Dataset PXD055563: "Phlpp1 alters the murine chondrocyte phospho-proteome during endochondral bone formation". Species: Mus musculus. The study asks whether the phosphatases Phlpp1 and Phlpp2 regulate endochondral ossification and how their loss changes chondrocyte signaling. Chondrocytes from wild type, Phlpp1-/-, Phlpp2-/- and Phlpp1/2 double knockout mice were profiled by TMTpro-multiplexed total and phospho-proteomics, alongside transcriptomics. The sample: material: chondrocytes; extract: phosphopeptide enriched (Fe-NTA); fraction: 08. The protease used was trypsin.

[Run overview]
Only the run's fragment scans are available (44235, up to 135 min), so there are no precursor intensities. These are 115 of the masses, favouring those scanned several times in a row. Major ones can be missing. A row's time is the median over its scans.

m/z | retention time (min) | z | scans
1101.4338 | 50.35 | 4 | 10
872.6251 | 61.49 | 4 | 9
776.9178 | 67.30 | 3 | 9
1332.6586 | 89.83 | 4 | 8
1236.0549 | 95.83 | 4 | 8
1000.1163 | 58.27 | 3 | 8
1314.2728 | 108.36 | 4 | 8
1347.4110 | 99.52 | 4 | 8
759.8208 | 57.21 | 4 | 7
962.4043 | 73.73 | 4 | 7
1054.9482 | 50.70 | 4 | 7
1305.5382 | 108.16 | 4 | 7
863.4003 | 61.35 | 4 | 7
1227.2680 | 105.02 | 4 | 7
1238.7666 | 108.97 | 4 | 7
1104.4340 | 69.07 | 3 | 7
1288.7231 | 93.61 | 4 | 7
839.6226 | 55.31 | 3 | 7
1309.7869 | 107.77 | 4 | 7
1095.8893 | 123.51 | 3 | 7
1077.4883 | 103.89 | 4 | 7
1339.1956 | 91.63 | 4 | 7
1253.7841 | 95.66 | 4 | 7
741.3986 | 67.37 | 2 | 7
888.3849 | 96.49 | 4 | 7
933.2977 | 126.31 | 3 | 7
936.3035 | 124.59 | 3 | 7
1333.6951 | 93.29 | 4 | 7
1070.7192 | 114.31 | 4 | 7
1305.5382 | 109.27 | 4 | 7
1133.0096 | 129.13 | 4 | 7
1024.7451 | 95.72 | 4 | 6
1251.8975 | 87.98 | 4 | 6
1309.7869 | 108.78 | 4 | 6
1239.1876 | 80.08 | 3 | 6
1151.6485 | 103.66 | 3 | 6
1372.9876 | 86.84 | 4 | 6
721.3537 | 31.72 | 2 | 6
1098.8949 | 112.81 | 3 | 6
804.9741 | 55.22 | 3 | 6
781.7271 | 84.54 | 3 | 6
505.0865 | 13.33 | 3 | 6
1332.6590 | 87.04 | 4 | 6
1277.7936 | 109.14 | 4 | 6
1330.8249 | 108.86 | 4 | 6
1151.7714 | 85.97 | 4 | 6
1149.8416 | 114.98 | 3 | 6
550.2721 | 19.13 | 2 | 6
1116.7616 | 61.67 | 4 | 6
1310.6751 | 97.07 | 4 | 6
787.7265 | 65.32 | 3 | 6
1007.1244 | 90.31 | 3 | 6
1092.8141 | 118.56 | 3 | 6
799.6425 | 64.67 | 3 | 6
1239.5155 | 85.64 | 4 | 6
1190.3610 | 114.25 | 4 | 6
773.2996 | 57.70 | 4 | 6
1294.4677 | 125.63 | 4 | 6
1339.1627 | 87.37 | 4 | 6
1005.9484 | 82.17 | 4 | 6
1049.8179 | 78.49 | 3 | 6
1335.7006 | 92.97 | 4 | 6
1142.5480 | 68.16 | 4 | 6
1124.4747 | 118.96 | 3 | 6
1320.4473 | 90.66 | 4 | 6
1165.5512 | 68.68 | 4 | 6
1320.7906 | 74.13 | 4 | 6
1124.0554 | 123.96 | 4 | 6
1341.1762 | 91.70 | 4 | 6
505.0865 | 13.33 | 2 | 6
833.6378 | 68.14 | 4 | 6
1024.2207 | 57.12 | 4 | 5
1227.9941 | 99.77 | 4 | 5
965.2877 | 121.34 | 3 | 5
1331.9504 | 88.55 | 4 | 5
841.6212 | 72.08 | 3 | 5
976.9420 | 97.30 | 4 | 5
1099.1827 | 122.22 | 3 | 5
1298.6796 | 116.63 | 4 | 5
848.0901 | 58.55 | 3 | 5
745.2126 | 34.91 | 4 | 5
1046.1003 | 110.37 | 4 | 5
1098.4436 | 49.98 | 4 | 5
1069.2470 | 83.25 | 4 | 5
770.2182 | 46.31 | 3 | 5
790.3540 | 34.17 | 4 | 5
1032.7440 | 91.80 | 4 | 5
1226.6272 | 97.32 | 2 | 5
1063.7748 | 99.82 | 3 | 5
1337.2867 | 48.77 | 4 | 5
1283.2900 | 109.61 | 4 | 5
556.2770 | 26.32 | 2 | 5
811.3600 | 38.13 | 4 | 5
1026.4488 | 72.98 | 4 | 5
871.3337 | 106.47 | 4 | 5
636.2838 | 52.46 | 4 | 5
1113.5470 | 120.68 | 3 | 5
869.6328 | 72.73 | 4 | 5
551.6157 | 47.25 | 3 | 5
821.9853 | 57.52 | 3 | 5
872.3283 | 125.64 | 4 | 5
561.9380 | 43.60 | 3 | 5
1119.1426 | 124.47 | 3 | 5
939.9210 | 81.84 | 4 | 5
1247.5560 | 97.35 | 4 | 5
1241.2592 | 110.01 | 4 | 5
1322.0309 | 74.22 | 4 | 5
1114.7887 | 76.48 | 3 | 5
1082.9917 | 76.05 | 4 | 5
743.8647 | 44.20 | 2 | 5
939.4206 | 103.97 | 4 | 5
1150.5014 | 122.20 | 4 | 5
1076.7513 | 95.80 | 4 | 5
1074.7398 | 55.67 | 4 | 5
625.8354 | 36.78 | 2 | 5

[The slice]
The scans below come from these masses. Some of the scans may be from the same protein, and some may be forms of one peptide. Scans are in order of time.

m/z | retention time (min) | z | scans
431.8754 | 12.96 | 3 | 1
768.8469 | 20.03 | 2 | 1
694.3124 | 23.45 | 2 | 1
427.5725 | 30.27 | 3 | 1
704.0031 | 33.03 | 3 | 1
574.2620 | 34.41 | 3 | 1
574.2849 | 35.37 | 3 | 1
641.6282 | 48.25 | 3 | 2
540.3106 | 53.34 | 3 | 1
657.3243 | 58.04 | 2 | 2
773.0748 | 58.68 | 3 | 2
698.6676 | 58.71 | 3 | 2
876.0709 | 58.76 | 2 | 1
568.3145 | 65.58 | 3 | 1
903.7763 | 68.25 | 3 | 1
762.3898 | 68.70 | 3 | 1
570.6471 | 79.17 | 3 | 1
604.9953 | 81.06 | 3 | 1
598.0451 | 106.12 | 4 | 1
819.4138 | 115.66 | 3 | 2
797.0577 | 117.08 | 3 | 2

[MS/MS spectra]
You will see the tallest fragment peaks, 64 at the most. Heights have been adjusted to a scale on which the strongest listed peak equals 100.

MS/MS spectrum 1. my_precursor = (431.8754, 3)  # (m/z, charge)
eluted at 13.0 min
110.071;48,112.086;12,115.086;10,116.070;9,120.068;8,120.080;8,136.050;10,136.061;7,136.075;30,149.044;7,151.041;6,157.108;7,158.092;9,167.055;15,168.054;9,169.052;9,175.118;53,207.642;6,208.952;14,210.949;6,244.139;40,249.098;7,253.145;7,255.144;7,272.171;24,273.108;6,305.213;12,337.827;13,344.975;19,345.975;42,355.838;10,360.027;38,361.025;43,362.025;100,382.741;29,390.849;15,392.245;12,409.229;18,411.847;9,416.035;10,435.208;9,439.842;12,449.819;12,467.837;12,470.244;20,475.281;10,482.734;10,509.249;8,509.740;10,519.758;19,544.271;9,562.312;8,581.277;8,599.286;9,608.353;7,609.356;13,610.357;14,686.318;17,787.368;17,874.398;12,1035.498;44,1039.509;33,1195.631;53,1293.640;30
Matched peaks:
  175.118 y1+ +R
  392.245 b1+ +(+304.21)-S
  157.108 y1-H2O+
  158.092 y1-NH3+
  244.139 y2-H3PO4+
  475.281 b2-H2O+
  562.312 b3-H2O+
  112.086 immonium R-NH3
  305.213 tag ion
Candidate peptides:
  (+304.21)-STSESRS(+79.97)R (prob. 0.65)
  (+304.21)-STSES(+79.97)RSR (prob. 0.10)
  (+304.21)-ST(+79.97)SESRSR (prob. 0.05)
  (+304.21)-STS(+79.97)ESRSR (prob. 0.05)
These differ only in where the modification sits.
Protein: Apoptotic chromatin condensation inducer in the nucleus (Acin1, Q9JIX8)

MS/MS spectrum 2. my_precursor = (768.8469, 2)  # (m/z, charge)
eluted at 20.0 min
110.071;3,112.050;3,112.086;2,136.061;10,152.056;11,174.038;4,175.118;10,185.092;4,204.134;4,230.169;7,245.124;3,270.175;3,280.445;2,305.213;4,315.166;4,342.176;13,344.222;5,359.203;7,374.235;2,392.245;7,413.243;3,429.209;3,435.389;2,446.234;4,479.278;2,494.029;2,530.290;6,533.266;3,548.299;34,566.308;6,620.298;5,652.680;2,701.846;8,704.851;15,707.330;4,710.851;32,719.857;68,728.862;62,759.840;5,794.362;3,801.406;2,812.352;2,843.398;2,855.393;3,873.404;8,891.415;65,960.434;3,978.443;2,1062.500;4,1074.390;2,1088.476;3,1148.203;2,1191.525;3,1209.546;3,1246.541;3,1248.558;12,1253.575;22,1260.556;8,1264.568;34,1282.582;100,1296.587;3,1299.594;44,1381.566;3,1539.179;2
Matched peaks:
  175.118 y1+ +R
  359.203 y3+ +PS
  446.234 y4+ +S
  533.266 y5+ +S
  620.298 y6+ +S
  707.330 y7+ +S
  794.362 y8+ +S
  891.415 y9+ +P
  392.245 b1+ +(+304.21)-S
  479.278 b2+ +S
  245.124 y2-NH3+
  342.176 y3-NH3+
  429.209 y4-NH3+
  873.404 y9-H2O+
  960.434 y10-H3PO4+
  548.299 b3-H3PO4+
  812.352 b5-H2O+
  719.857 prec-H3PO4++
  759.840 prec-H2O++
  112.086 immonium R-NH3
  305.213 tag ion
Candidate peptides:
  (+304.21)-SSS(+79.97)PSSSSSPSR (prob. 0.95)
Protein: Apoptotic chromatin condensation inducer in the nucleus (Acin1, Q9JIX8)

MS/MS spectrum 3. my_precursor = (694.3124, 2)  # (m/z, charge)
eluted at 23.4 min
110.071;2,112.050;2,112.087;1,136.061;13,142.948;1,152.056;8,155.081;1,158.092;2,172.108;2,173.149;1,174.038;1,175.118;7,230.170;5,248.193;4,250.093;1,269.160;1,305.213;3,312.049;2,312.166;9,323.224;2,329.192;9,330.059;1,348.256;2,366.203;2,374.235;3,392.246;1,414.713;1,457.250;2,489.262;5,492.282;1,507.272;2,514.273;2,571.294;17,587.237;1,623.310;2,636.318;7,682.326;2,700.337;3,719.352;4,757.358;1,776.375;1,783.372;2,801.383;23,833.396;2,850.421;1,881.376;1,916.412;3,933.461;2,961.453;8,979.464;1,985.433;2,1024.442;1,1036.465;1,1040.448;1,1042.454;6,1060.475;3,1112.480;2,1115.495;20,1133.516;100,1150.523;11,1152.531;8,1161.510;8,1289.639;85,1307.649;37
Matched peaks:
  175.118 y1+ +R
  329.192 y3+ +PG
  457.250 y4+ +Q
  514.273 y5+ +G
  571.294 y6+ +G
  700.337 y7+ +E
  801.383 y8+ +T
  916.412 y9+ +D
  587.237 b2+ +(+304.21)-S(+79.97)D
  158.092 y1-NH3+
  312.166 y3-NH3+
  682.326 y7-H2O+
  783.372 y8-H2O+
  489.262 b2-H3PO4+
  719.352 b4-H3PO4+
  776.375 b5-H3PO4+
  833.396 b6-H3PO4+
  961.453 b7-H3PO4+
  112.087 immonium R-NH3
  305.213 tag ion
Candidate peptides:
  (+304.21)-S(+79.97)DTEGGQPGR (prob. 0.99)
Protein: Apoptotic chromatin condensation inducer in the nucleus (Acin1, Q9JIX8)

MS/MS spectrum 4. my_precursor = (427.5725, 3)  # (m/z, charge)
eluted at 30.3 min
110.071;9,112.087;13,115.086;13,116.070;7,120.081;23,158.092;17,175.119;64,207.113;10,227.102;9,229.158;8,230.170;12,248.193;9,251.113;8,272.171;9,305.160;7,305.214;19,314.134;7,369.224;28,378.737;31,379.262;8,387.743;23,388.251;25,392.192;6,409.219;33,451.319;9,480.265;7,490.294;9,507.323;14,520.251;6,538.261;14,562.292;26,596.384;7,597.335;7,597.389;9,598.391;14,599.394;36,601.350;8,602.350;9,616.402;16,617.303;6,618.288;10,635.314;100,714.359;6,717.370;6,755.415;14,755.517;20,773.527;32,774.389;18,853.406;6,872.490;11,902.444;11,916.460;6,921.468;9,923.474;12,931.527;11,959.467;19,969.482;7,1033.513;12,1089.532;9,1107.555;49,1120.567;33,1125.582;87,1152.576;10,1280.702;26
Matched peaks:
  175.119 y1+ +R
  409.219 y3+ +SF
  538.261 y4+ +E
  635.314 y5+ +P
  490.294 b2+ +(+304.21)-GQ
  872.490 b5+ +RPE
  480.265 b6++ +S
  158.092 y1-NH3+
  305.160 y2-NH3+
  392.192 y3-NH3+
  520.251 y4-H2O+
  617.303 y5-H2O+
  618.288 y5-NH3+
  774.389 y6-NH3+
  902.444 y7-NH3+
  1280.702 prec+
  314.134 PES internal
  112.087 immonium R-NH3
  120.081 immonium F
  305.214 tag ion
Candidate peptides:
  (+304.21)-GQRPESFR (prob. 0.99)
Protein: Sigma intracellular receptor 2 (Tmem97, Q8VD00)

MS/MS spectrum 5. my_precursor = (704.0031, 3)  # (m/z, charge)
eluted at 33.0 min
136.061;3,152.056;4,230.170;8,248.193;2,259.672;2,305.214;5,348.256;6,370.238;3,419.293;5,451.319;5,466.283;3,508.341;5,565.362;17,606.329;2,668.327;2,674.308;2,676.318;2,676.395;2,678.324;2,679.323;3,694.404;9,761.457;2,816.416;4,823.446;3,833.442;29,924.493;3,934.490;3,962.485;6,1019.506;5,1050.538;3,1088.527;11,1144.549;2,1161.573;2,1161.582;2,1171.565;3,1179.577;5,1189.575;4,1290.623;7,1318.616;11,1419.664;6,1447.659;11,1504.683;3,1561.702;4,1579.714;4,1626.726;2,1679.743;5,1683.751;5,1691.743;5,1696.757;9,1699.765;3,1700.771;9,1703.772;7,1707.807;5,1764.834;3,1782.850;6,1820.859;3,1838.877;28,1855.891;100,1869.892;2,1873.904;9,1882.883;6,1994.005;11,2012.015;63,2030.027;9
Matched peaks:
  451.319 y1+ +K(+304.21)
  508.341 y2+ +G
  565.362 y3+ +G
  694.404 y4+ +E
  823.446 y5+ +E
  924.493 y6+ +T
  259.672 b2++ +(+304.21)-GR
  833.442 b5+ +AED
  962.485 b6+ +E
  1019.506 b7+ +G
  676.395 y4-H2O+
  1050.538 y8-H3PO4+
  1179.577 y9-H3PO4+
  816.416 b5-NH3+
  1088.527 b8-H3PO4+
  1189.575 b9-H3PO4+
  1318.616 b10-H3PO4+
  1447.659 b11-H3PO4+
  1504.683 b12-H3PO4+
  1561.702 b13-H3PO4+
  934.490 a6+
  305.214 tag ion
Candidate peptides:
  (+304.21)-GRAEDEGS(+79.97)TEEGGK(+304.21) (prob. 0.98)
Protein: Transcription elongation factor A protein-like 5 (Tceal5, Q8CCT4)

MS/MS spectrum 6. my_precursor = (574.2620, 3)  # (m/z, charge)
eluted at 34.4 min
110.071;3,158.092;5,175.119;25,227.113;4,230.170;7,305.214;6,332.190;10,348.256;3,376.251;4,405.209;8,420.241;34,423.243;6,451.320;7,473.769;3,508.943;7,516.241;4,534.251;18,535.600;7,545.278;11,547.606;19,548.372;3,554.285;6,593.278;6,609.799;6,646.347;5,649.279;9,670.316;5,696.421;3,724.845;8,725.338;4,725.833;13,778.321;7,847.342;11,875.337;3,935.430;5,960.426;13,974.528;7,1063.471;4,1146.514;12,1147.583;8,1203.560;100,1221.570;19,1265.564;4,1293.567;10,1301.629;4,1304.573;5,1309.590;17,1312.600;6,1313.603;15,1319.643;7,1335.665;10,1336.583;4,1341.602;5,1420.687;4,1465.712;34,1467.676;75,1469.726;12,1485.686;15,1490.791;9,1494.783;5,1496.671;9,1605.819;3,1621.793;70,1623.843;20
Matched peaks:
  175.119 y1+ +R
  405.209 y3+ +TE
  534.251 y4+ +E
  649.279 y5+ +D
  778.321 y6+ +E
  420.241 b1+ +(+304.21)-D
  332.190 b3++ +SR
  158.092 y1-NH3+
  516.241 y4-H2O+
  847.342 y7-H3PO4+
  960.426 y8-H3PO4+
  1203.560 y10-H3PO4+
  646.347 b3-NH3+
  423.243 b5-H3PO4++
  974.528 b6-H3PO4+
  545.278 b7-H3PO4++
  609.799 b8-H3PO4++
  1319.643 b9-H3PO4+
  724.845 b10-H3PO4++
  305.214 tag ion
Candidate peptides:
  (+304.21)-DSRIS(+79.97)EDETER (prob. 0.99)
Protein: Apoptotic chromatin condensation inducer in the nucleus (Acin1, Q9JIX8)

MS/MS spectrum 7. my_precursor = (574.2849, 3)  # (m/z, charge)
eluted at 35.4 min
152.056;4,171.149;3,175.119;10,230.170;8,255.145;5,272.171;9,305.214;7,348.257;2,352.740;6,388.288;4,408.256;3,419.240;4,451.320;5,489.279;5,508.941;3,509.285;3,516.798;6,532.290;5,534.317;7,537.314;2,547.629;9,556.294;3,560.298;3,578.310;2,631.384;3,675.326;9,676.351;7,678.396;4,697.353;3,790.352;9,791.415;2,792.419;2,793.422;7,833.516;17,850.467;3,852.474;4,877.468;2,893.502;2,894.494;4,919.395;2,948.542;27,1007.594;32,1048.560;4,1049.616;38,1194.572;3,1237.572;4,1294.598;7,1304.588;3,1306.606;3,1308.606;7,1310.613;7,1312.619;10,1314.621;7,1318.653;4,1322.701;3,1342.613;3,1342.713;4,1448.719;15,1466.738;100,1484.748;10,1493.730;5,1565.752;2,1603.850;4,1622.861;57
Matched peaks:
  175.119 y1+ +R
  272.171 y2+ +P
  352.740 y3++ +K(+304.21)
  833.516 y4+ +E
  948.542 y5+ +D
  532.290 y6++ +D
  255.145 y2-NH3+
  408.256 y4-H2O++
  560.298 b3-H3PO4+
  675.326 b4-H3PO4+
  790.352 b5-H3PO4+
  919.395 b6-H3PO4+
  676.351 b7-H3PO4++
  305.214 tag ion
Candidate peptides:
  (+304.21)-GES(+79.97)DDEK(+304.21)PR (prob. 0.99)
Protein: Apoptotic chromatin condensation inducer in the nucleus (Acin1, Q9JIX8)

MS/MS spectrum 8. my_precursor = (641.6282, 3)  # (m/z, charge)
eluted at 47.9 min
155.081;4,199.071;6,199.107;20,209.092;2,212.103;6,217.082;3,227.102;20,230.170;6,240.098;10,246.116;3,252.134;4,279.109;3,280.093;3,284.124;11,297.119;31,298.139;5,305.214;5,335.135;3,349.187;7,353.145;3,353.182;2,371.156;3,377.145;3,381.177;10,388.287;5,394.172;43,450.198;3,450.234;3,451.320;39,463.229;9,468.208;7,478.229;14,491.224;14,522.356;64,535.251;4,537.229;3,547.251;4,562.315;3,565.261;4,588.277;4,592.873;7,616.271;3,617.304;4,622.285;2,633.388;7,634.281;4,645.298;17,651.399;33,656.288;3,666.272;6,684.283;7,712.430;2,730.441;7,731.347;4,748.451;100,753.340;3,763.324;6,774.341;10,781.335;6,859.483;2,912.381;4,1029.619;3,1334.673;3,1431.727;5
Matched peaks:
  451.320 y1+ +K(+304.21)
  522.356 y2+ +A
  651.399 y3+ +E
  748.451 y4+ +P
  1334.673 y10+
  1431.727 y11+ +P
  633.388 y3-H2O+
  730.441 y4-H2O+
  859.483 y5-H2O+
  240.098 b2-H3PO4+
  297.119 b3-H3PO4+
  394.172 b4-H3PO4+
  491.224 b5-H3PO4+
  588.277 b6-H3PO4+
  645.298 b7-H3PO4+
  774.341 b8-H3PO4+
  155.081 GP internal
  199.071 ES-H2O internal
  199.107 EP-CO internal
  209.092 EP-H2O internal
  217.082 ES internal
  227.102 EP internal
  252.134 GPP internal
  284.124 PGE internal
  298.139 PEA internal
  349.187 GPPP internal
  371.156 PGES internal
  381.177 PPGE internal
  468.208 PPGES internal
  478.229 PPPGE internal
  565.261 PPPGES internal
  305.214 tag ion
Candidate peptides:
  (+42.01)-S(+79.97)QGPPPGESSEPEAK(+304.21) (prob. 0.99)
Protein: Nonsense-mediated mRNA decay factor SMG5 (Smg5, Q6ZPY2)

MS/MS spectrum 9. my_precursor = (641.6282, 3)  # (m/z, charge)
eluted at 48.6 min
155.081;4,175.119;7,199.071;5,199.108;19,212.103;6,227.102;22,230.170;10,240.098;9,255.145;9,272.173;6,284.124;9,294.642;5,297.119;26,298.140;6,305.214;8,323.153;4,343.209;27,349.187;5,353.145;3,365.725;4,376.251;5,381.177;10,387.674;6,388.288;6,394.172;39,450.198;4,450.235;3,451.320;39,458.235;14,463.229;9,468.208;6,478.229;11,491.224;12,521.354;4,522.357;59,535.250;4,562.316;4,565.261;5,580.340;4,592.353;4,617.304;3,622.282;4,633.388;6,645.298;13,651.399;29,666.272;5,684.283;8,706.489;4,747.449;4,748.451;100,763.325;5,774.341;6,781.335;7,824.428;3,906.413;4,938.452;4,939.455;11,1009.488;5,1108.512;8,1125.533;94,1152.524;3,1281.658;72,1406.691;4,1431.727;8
The same precursor as scan 8. Shared peaks include that scan's y1+, y2+, y3+, y4+ and y11+.
Matched peaks:
  451.320 y1+ +K(+304.21)
  522.357 y2+ +A
  651.399 y3+ +E
  748.451 y4+ +P
  1431.727 y11+
  633.388 y3-H2O+
  365.725 y4-H2O++
  240.098 b2-H3PO4+
  297.119 b3-H3PO4+
  394.172 b4-H3PO4+
  491.224 b5-H3PO4+
  645.298 b7-H3PO4+
  774.341 b8-H3PO4+
  155.081 GP internal
  199.108 EP-CO internal
  227.102 EP internal
  284.124 PGE internal
  298.140 PEA internal
  349.187 GPPP internal
  381.177 PPGE internal
  468.208 PPGES internal
  478.229 PPPGE internal
  565.261 PPPGES internal
  305.214 tag ion
Candidate peptides:
  (+42.01)-S(+79.97)QGPPPGESSEPEAK(+304.21) (prob. 0.99)
Protein: Nonsense-mediated mRNA decay factor SMG5 (Smg5, Q6ZPY2)

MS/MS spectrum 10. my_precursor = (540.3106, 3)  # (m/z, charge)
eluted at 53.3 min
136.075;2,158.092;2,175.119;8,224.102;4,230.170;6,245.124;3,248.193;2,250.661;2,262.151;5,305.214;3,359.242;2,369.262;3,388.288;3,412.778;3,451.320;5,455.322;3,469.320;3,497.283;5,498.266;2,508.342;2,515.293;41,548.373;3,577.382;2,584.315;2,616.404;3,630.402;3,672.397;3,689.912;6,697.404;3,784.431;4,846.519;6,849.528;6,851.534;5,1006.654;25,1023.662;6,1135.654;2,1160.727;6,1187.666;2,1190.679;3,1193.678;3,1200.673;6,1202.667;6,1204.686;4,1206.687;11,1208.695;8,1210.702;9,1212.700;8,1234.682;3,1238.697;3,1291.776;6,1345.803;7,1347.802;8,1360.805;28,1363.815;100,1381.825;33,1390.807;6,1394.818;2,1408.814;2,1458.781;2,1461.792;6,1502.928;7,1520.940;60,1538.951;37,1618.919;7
Matched peaks:
  175.119 y1+ +R
  262.151 y2+ +S
  515.293 y5+ +PGV
  369.262 b1++ +(+304.21)-K(+304.21)
  412.778 b2++ +S
  469.320 b3++ +L
  158.092 y1-NH3+
  245.124 y2-NH3+
  497.283 y5-H2O+
  498.266 y5-NH3+
  584.315 y6-H3PO4+
  697.404 y7-H3PO4+
  784.431 y8-H3PO4+
  1006.654 b4-H3PO4+
  1160.727 b6-H3PO4+
  630.402 b7-H3PO4++
  1618.919 prec+
  305.214 tag ion
Candidate peptides:
  (+304.21)-K(+304.21)SLS(+79.97)PGVSR (prob. 0.99)
Protein: Apoptotic chromatin condensation inducer in the nucleus (Acin1, Q9JIX8)

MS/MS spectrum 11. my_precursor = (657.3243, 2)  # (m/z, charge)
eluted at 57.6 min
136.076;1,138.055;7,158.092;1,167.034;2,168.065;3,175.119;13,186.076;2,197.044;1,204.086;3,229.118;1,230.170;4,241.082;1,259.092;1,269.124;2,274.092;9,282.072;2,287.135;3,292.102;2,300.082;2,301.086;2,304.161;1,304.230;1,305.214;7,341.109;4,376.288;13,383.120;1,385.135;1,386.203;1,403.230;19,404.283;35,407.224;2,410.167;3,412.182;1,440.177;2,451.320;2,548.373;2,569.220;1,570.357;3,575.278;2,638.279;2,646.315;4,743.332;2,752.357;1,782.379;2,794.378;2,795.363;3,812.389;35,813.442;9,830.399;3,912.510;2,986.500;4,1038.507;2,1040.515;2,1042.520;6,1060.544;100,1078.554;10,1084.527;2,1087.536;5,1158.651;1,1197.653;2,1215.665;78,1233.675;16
Matched peaks:
  175.119 y1+ +R
  304.161 y2+ +E
  403.230 y3+ +V
  575.278 y5+ +GD
  646.315 y6+ +A
  404.283 b1+ +(+304.21)-V
  158.092 y1-NH3+
  287.135 y2-NH3+
  386.203 y3-NH3+
  812.389 y8-H3PO4+
  570.357 b3-H3PO4+
  813.442 b6-H3PO4+
  912.510 b7-H3PO4+
  376.288 a1+
  305.214 tag ion
Candidate peptides:
  (+304.21)-VPS(+79.97)AGDVER (prob. 0.99)
Protein: Isoform 2 of Mitochondrial import receptor subunit TOM34 (Tomm34, Q9CYG7-2) (or a close relative)

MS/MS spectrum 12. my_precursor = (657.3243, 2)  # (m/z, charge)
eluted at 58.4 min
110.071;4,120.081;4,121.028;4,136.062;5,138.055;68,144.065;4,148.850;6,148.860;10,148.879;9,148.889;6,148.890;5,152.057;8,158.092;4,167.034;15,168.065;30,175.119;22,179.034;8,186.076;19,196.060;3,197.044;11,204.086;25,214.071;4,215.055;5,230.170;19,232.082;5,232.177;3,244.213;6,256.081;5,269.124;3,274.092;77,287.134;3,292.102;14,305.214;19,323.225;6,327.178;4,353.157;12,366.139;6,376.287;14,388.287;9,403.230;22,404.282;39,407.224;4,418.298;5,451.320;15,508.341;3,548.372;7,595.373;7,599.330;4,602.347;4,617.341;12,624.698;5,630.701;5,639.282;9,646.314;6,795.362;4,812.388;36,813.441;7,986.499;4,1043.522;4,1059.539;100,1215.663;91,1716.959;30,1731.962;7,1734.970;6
The same precursor as scan 11. Recurring here: scan 11's b1+, y1+, y3+ and y6+.
Matched peaks:
  175.119 y1+ +R
  403.230 y3+ +VE
  646.314 y6+ +AGD
  404.282 b1+ +(+304.21)-V
  158.092 y1-NH3+
  287.134 y2-NH3+
  812.388 y8-H3PO4+
  813.441 b6-H3PO4+
  376.287 a1+
  305.214 tag ion
Candidate peptides:
  (+304.21)-VPS(+79.97)AGDVER (prob. 0.98)
Protein: Isoform 2 of Mitochondrial import receptor subunit TOM34 (Tomm34, Q9CYG7-2) (or a close relative)

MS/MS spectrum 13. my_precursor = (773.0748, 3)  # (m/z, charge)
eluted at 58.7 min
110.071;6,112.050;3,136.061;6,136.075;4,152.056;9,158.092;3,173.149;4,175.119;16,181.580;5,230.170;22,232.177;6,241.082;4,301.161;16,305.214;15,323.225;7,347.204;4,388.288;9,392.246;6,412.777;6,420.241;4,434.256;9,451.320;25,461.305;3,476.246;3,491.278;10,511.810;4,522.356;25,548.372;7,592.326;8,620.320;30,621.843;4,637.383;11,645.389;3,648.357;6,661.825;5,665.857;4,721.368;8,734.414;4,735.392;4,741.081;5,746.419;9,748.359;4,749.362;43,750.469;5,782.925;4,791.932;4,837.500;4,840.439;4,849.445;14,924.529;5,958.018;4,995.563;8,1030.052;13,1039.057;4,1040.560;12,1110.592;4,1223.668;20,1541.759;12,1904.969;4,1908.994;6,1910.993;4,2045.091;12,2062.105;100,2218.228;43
Matched peaks:
  451.320 y1+ +K(+304.21)
  522.356 y2+ +A
  637.383 y3+ +D
  750.469 y4+ +L
  837.500 y5+ +S
  924.529 y6+ +S
  995.563 y7+ +A
  1110.592 y8+ +D
  392.246 b1+ +(+304.21)-S
  412.777 b2++ +K(+304.21)
  661.825 b6++
  511.810 b4-H3PO4++
  648.357 b7-H3PO4++
  735.392 b9-H3PO4++
  791.932 b10-H3PO4++
  849.445 b11-H3PO4++
  305.214 tag ion
Candidate peptides:
  (+304.21)-SK(+304.21)S(+79.97)ESDASSLDAK(+304.21) (prob. 0.90)
  (+304.21)-SK(+304.21)SES(+79.97)DASSLDAK(+304.21) (prob. 0.10)
These differ only in where the modification sits.
Protein: Ankyrin-2 (Ank2, Q8C8R3)

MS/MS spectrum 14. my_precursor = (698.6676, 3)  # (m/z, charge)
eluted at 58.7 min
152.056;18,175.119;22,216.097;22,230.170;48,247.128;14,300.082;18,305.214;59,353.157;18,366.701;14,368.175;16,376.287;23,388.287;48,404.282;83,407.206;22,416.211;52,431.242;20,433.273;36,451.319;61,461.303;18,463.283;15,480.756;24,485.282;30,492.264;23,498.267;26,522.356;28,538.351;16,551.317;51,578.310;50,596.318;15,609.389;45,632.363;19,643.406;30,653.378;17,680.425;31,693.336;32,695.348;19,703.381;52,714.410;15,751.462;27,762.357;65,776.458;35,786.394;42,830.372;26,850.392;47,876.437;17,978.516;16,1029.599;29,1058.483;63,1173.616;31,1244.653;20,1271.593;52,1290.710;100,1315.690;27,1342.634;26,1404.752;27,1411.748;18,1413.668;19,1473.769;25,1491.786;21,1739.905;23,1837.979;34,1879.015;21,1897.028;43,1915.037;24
Matched peaks:
  247.128 y2+ +DL
  463.283 b2+ +(+304.21)-GT
  578.310 b3+ +D
  693.336 b4+ +D
  695.348 b7++ +S(+79.97)PK(+304.21)
  762.357 b5-H3PO4+
  703.381 b8-H3PO4++
  305.214 tag ion
Candidate peptides:
  (+304.21)-GTDDS(+79.97)PK(+304.21)NSQEDL (prob. 0.90)
Protein: Transcription elongation factor A protein-like 5 (Tceal5, Q8CCT4) (or a close relative)

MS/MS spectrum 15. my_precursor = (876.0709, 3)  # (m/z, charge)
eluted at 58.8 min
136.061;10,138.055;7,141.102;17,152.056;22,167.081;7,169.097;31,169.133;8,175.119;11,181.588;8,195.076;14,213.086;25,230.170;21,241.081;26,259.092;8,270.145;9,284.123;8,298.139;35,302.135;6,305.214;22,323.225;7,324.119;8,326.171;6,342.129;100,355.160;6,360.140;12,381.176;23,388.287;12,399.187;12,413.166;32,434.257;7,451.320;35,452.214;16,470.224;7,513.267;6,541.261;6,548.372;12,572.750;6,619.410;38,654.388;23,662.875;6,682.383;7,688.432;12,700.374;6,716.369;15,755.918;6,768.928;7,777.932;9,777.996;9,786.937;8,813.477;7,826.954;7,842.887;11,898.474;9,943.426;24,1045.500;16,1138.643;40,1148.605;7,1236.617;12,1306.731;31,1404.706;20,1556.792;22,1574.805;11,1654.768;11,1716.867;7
Matched peaks: none
Candidate peptides: unknown

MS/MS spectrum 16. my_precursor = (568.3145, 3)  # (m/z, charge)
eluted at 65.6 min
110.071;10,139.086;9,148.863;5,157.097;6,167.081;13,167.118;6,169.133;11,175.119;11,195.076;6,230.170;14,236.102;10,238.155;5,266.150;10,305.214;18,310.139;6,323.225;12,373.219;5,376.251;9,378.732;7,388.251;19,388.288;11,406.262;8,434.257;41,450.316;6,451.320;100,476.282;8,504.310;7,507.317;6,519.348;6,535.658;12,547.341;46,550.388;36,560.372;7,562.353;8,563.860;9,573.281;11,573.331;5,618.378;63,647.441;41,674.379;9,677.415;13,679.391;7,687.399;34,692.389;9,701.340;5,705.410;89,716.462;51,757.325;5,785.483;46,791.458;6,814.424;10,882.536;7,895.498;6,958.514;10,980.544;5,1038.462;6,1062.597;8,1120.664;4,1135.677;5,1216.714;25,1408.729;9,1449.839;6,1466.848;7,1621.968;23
Matched peaks:
  451.320 y1+ +K(+304.21)
  550.388 y2+ +V
  647.441 y3+ +P
  434.257 b1+ +(+304.21)-E
  547.341 b2+ +I
  618.378 b3+ +A
  705.410 b4+ +S
  716.462 y4-H3PO4+
  687.399 b4-H2O+
  958.514 b7-H3PO4+
  406.262 a1+
  519.348 a2+
  677.415 a4+
  535.658 prec-H3PO4+++
  305.214 tag ion
Candidate peptides:
  (+304.21)-EIASPSS(+79.97)PVK(+304.21) (prob. 0.80)
  (+304.21)-EIASPS(+79.97)SPVK(+304.21) (prob. 0.15)
These differ only in where the modification sits.
Protein: Ankyrin-2 (Ank2, Q8C8R3)

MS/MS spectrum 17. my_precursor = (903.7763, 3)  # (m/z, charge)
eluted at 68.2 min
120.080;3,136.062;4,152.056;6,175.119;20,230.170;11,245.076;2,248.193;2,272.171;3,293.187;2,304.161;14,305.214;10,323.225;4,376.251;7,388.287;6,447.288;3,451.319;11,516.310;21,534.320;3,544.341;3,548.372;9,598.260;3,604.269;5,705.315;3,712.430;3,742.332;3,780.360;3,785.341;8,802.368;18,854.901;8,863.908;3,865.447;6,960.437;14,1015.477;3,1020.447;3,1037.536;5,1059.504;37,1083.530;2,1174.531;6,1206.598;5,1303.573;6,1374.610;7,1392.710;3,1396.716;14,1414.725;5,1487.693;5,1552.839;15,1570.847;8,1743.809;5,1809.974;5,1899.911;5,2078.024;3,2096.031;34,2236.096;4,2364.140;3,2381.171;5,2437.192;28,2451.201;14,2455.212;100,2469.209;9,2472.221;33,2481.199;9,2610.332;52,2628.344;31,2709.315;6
Matched peaks:
  175.119 y1+ +R
  304.161 y2+ +E
  604.269 y6+
  705.315 y7+ +T
  802.368 y8+ +P
  960.437 y10+ +GT
  1059.504 y11+ +V
  1174.531 y12+ +D
  1303.573 y13+ +E
  1374.610 y14+ +A
  1487.693 y15+ +L
  1743.809 y18+ +GAQ
  1899.911 y19+ +R
  2096.031 y21+ +PV
  376.251 b1+ +(+304.21)-A
  447.288 b2+ +A
  785.341 y8-NH3+
  2078.024 y21-H2O+
  2236.096 y23-H3PO4+
  516.310 b3-H3PO4+
  712.430 b5-H3PO4+
  1552.839 b13-H3PO4+
  1809.974 b16-H3PO4+
  2709.315 prec+
  245.076 ED internal
  305.214 tag ion
Candidate peptides:
  (+304.21)-AAS(+79.97)PVRGAQLAEDVGTPTGGGEER (prob. 0.99)
Protein: Pantothenate kinase 1 (Pank1, Q8K4K6)

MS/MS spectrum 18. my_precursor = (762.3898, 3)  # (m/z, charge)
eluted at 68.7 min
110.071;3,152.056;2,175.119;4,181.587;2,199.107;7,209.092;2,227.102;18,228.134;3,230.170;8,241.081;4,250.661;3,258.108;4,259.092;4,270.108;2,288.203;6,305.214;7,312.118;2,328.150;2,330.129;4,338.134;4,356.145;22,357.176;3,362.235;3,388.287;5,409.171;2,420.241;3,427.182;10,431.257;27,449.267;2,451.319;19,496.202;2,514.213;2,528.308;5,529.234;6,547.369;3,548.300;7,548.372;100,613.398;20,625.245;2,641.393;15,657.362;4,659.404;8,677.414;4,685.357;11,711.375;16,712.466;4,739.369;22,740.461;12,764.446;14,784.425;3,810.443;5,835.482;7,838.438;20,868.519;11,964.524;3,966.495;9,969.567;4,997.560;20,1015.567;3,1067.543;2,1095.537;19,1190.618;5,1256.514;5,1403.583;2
Matched peaks:
  451.319 y1+ +K(+304.21)
  548.372 y2+ +P
  677.414 y3+ +E
  764.446 y4+ +S
  835.482 y5+ +A
  964.524 y6+ +E
  1190.618 y8+ +PE
  362.235 b1+ +(+304.21)-G
  529.234 b2+ +S(+79.97)
  739.369 b4+ +PI
  838.438 b5+ +V
  966.495 b6+ +Q
  1095.537 b7+ +E
  659.404 y3-H2O+
  431.257 b2-H3PO4+
  528.308 b3-H3PO4+
  641.393 b4-H3PO4+
  740.461 b5-H3PO4+
  868.519 b6-H3PO4+
  997.560 b7-H3PO4+
  711.375 a4+
  810.443 a5+
  1067.543 a7+
  199.107 EP-CO internal
  209.092 EP-H2O internal
  227.102 EP internal
  228.134 VQ internal
  241.081 EE-H2O internal
  258.108 QE internal
  259.092 EE internal
  312.118 EEA-H2O internal
  330.129 EEA internal
  338.134 EPE-H2O internal
  356.145 EPE internal
  357.176 VQE internal
  427.182 PEEA internal
  514.213 PEEAS internal
  305.214 tag ion
Candidate peptides:
  (+304.21)-GS(+79.97)PIVQEPEEASEPK(+304.21) (prob. 0.99)
Protein: Ankyrin-2 (Ank2, Q8C8R3)

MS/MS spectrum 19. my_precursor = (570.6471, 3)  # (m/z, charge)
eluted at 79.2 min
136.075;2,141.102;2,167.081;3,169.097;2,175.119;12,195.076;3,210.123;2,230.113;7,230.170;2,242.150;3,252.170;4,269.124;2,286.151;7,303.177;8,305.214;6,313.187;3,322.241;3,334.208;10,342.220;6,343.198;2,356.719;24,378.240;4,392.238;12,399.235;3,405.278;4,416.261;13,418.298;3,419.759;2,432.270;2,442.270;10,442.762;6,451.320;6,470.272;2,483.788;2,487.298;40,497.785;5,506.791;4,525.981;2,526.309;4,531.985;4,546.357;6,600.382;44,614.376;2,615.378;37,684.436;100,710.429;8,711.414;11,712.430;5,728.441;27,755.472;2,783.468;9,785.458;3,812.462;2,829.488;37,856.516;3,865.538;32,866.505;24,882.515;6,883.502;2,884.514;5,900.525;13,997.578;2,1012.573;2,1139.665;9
Matched peaks:
  175.119 y1+ +R
  303.177 y2+ +Q
  416.261 y3+ +I
  487.298 y4+ +A
  600.382 y5+ +L
  728.441 y6+ +Q
  829.488 y7+ +T
  900.525 y8+ +A
  997.578 y9+ +P
  546.357 b2+ +(+304.21)-QL
  286.151 y2-NH3+
  399.235 y3-NH3+
  470.272 y4-NH3+
  711.414 y6-NH3+
  812.462 y7-NH3+
  882.515 y8-H2O+
  883.502 y8-NH3+
  615.378 b3-H3PO4+
  712.430 b4-H3PO4+
  783.468 b5-H3PO4+
  884.514 b6-H3PO4+
  1012.573 b7-H3PO4+
  405.278 a1+
  141.102 PA-CO internal
  169.097 PA internal
  230.113 TQ internal
  242.150 QL internal
  313.187 QLA internal
  343.198 TQL internal
  305.214 tag ion
Candidate peptides:
  (+304.21)-QLS(+79.97)PATQLAIQR (prob. 0.98)
Protein: Uncharacterized protein C14orf93 homolog (Q8K2W9)

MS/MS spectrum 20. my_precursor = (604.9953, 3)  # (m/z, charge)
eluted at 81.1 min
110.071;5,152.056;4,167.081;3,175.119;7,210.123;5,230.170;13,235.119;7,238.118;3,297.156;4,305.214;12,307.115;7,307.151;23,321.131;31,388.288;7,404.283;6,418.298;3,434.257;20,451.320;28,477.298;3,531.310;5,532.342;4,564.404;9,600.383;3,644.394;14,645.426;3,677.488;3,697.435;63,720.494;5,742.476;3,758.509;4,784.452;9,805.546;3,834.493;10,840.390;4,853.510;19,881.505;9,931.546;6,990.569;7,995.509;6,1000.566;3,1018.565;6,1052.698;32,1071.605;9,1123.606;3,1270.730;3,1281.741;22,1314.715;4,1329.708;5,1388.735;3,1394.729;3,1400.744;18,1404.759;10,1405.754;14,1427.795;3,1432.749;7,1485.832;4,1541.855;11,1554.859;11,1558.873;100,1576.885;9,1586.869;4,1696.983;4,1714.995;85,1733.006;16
Matched peaks:
  175.119 y1+ +R
  600.383 y5+
  697.435 y6+ +P
  834.493 y7+ +H
  931.546 y8+ +P
  434.257 b1+ +(+304.21)-E
  531.310 b2+ +P
  644.394 b3+ +L
  1000.566 y9-H3PO4+
  1071.605 y10-H3PO4+
  1281.741 y12-H3PO4+
  784.452 b5-H3PO4+
  881.505 b6-H3PO4+
  1018.565 b7-H3PO4+
  1314.715 b10-H3PO4+
  1427.795 b11-H3PO4+
  297.156 PAQ internal
  110.071 immonium H
  305.214 tag ion
Candidate peptides:
  (+304.21)-EPLAS(+79.97)PHPAQLLR (prob. 0.99)
Protein: Apoptotic chromatin condensation inducer in the nucleus (Acin1, Q9JIX8)

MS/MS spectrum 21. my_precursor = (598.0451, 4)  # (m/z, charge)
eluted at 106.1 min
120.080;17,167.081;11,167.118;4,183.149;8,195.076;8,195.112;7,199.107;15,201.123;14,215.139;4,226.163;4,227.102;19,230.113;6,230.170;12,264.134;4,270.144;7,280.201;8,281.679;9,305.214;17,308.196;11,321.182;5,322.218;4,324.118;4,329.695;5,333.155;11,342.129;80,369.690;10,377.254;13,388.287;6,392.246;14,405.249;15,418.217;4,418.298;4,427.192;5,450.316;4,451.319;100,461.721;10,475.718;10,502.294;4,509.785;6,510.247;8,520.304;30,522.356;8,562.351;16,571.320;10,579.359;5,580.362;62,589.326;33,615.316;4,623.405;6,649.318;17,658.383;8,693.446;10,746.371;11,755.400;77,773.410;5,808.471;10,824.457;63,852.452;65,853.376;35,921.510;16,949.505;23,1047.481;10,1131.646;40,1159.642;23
Matched peaks:
  451.319 y1+ +K(+304.21)
  226.163 y1++
  580.362 y2+ +E
  693.446 y3+ +L
  808.471 y4+ +D
  392.246 b1+ +(+304.21)-S
  520.304 b2+ +Q
  562.351 y2-H2O+
  281.679 y2-H2O++
  502.294 b2-H2O+
  589.326 b3-H3PO4+
  853.376 b5-H3PO4+
  1047.481 b7-H3PO4+
  308.196 PPL internal
  324.118 PED-H2O internal
  342.129 PED internal
  405.249 PPPL internal
  649.318 PPLPED internal
  305.214 tag ion
Candidate peptides:
  (+304.21)-SQS(+79.97)PS(+79.97)PPPLPEDLEK(+304.21) (prob. 0.99)
Protein: Apoptotic chromatin condensation inducer in the nucleus (Acin1, Q9JIX8)

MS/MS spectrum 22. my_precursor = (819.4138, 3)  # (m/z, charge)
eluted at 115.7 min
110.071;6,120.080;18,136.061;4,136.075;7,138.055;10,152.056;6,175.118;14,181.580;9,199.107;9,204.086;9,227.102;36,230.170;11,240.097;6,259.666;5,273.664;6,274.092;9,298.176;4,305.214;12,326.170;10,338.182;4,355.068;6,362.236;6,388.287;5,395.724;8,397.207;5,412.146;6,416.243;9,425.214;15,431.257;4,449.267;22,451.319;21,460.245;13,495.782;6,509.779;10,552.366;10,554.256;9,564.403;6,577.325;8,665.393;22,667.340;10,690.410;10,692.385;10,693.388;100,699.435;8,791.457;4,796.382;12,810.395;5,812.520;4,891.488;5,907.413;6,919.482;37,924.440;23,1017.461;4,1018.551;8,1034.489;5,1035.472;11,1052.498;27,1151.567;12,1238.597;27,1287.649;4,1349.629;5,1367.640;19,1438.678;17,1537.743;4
Matched peaks:
  175.118 y1+ +R
  338.182 y2+ +Y
  425.214 y3+ +S
  554.256 y4+ +E
  667.340 y5+ +L
  796.382 y6+ +E
  924.440 y7+ +Q
  1052.498 y8+ +Q
  1151.567 y9+ +V
  1238.597 y10+ +S
  1367.640 y11+ +E
  1438.678 y12+ +A
  1537.743 y13+ +V
  362.236 b1+ +(+304.21)-G
  449.267 b2+ +S
  693.388 b4+ +PF
  919.482 b6+ +PE
  1018.551 b7+ +V
  907.413 y7-NH3+
  1034.489 y8-H2O+
  1035.472 y8-NH3+
  1349.629 y11-H2O+
  431.257 b2-H2O+
  1287.649 b10-H2O+
  665.393 a4+
  891.488 a6+
  199.107 PE-CO internal
  227.102 PE internal
  326.170 PEV internal
  397.207 PEVA internal
  120.080 immonium F
  136.075 immonium Y
  305.214 tag ion
Candidate peptides:
  (+304.21)-GSPFPEVAESVQQELESYR (prob. 0.99)
Protein: Sec1 family domain-containing protein 1 (Scfd1, Q8BRF7)

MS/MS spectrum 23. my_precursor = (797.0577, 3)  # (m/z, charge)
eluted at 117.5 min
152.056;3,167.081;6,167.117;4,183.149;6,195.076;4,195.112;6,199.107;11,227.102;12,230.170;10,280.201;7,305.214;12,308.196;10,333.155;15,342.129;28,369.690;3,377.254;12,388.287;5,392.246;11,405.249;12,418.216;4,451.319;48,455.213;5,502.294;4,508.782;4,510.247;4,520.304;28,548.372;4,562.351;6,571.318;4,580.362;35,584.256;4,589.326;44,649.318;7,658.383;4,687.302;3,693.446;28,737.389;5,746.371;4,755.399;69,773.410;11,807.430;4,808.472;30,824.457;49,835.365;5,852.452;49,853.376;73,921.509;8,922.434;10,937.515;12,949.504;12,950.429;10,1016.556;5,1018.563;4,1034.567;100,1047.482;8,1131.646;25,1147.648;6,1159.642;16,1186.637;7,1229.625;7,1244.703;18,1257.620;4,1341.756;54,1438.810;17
Same neutral mass as scan 21, in a different charge state, but 11 min later. The peaks in common include that scan's b1+, b2+, y1+, y2+, y3+ and y4+.
Matched peaks:
  451.319 y1+ +K(+304.21)
  580.362 y2+ +E
  693.446 y3+ +L
  808.472 y4+ +D
  937.515 y5+ +E
  1034.567 y6+ +P
  1147.648 y7+ +L
  1244.703 y8+ +P
  1341.756 y9+ +P
  1438.810 y10+ +P
  392.246 b1+ +(+304.21)-S
  520.304 b2+ +Q
  687.302 b3+ +S(+79.97)
  562.351 y2-H2O+
  1016.556 y6-H2O+
  508.782 y6-H2O++
  502.294 b2-H2O+
  589.326 b3-H3PO4+
  853.376 b5-H3PO4+
  950.429 b6-H3PO4+
  1047.482 b7-H3PO4+
  1257.620 b9-H3PO4+
  167.117 PP-CO internal
  195.112 PP internal
  199.107 PE-CO internal
  227.102 PE internal
  308.196 PPL internal
  342.129 PED internal
  405.249 PPPL internal
  455.213 LPED internal
  584.256 PEDLE internal
  649.318 PPLPED internal
  305.214 tag ion
Candidate peptides:
  (+304.21)-SQS(+79.97)PS(+79.97)PPPLPEDLEK(+304.21) (prob. 0.99)
Protein: Apoptotic chromatin condensation inducer in the nucleus (Acin1, Q9JIX8)

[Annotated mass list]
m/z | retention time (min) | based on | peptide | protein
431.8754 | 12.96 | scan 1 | (+304.21)-STSESRS(+79.97)R (site uncertain) | Acin1
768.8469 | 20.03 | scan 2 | (+304.21)-SSS(+79.97)PSSSSSPSR | Acin1
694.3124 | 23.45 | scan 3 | (+304.21)-S(+79.97)DTEGGQPGR | Acin1
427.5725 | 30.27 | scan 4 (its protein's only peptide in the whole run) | (+304.21)-GQRPESFR | Tmem97 (rests on one peptide)
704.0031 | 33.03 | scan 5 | (+304.21)-GRAEDEGS(+79.97)TEEGGK(+304.21) | Tceal5
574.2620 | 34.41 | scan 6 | (+304.21)-DSRIS(+79.97)EDETER | Acin1
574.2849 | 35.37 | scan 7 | (+304.21)-GES(+79.97)DDEK(+304.21)PR | Acin1
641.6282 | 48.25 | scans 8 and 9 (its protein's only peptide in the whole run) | (+42.01)-S(+79.97)QGPPPGESSEPEAK(+304.21) | Smg5 (rests on one peptide)
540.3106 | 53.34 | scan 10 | (+304.21)-K(+304.21)SLS(+79.97)PGVSR | Acin1
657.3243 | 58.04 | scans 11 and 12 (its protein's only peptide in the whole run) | (+304.21)-VPS(+79.97)AGDVER | Tomm34 (or a close relative) (rests on one peptide)
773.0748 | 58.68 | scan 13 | (+304.21)-SK(+304.21)S(+79.97)ESDASSLDAK(+304.21) (site uncertain) | Ank2
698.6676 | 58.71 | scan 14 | (+304.21)-GTDDS(+79.97)PK(+304.21)NSQEDL | Tceal5 (or a close relative)
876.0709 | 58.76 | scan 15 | not assigned | -
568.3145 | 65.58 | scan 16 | (+304.21)-EIASPSS(+79.97)PVK(+304.21) (site uncertain) | Ank2
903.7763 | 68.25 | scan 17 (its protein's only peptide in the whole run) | (+304.21)-AAS(+79.97)PVRGAQLAEDVGTPTGGGEER | Pank1 (rests on one peptide)
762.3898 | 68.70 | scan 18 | (+304.21)-GS(+79.97)PIVQEPEEASEPK(+304.21) | Ank2
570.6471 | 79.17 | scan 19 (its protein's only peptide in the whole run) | (+304.21)-QLS(+79.97)PATQLAIQR | Uncharacterized protein C14orf93 homolog (Q8K2W9) (rests on one peptide)
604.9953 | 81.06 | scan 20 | (+304.21)-EPLAS(+79.97)PHPAQLLR | Acin1
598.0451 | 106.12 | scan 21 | (+304.21)-SQS(+79.97)PS(+79.97)PPPLPEDLEK(+304.21) | Acin1
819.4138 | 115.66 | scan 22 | (+304.21)-GSPFPEVAESVQQELESYR | Scfd1
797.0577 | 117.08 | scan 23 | (+304.21)-SQS(+79.97)PS(+79.97)PPPLPEDLEK(+304.21) | Acin1

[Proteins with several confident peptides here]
- Scans 1, 2, 3, 6, 7, 10, 20, 21 and 23: 8 peptides of Apoptotic chromatin condensation inducer in the nucleus (Acin1, Q9JIX8). These scans cover residues 214-222, 387-401, 464-476, 581-592, 633-640, 654-662, 838-847 and 894-904 of its 1338 residues.
- Scans 5 and 14: 2 peptides of Transcription elongation factor A protein-like 5 (Tceal5, Q8CCT4). These scans cover residues 16-29 and 116-128 of its 200 residues. 1 of the peptides could also come from a close relative.
- Scans 13, 16 and 18: 3 peptides of Ankyrin-2 (Ank2, Q8C8R3). These scans cover residues 2821-2830, 3341-3353 and 3763-3777 of its 3898 residues.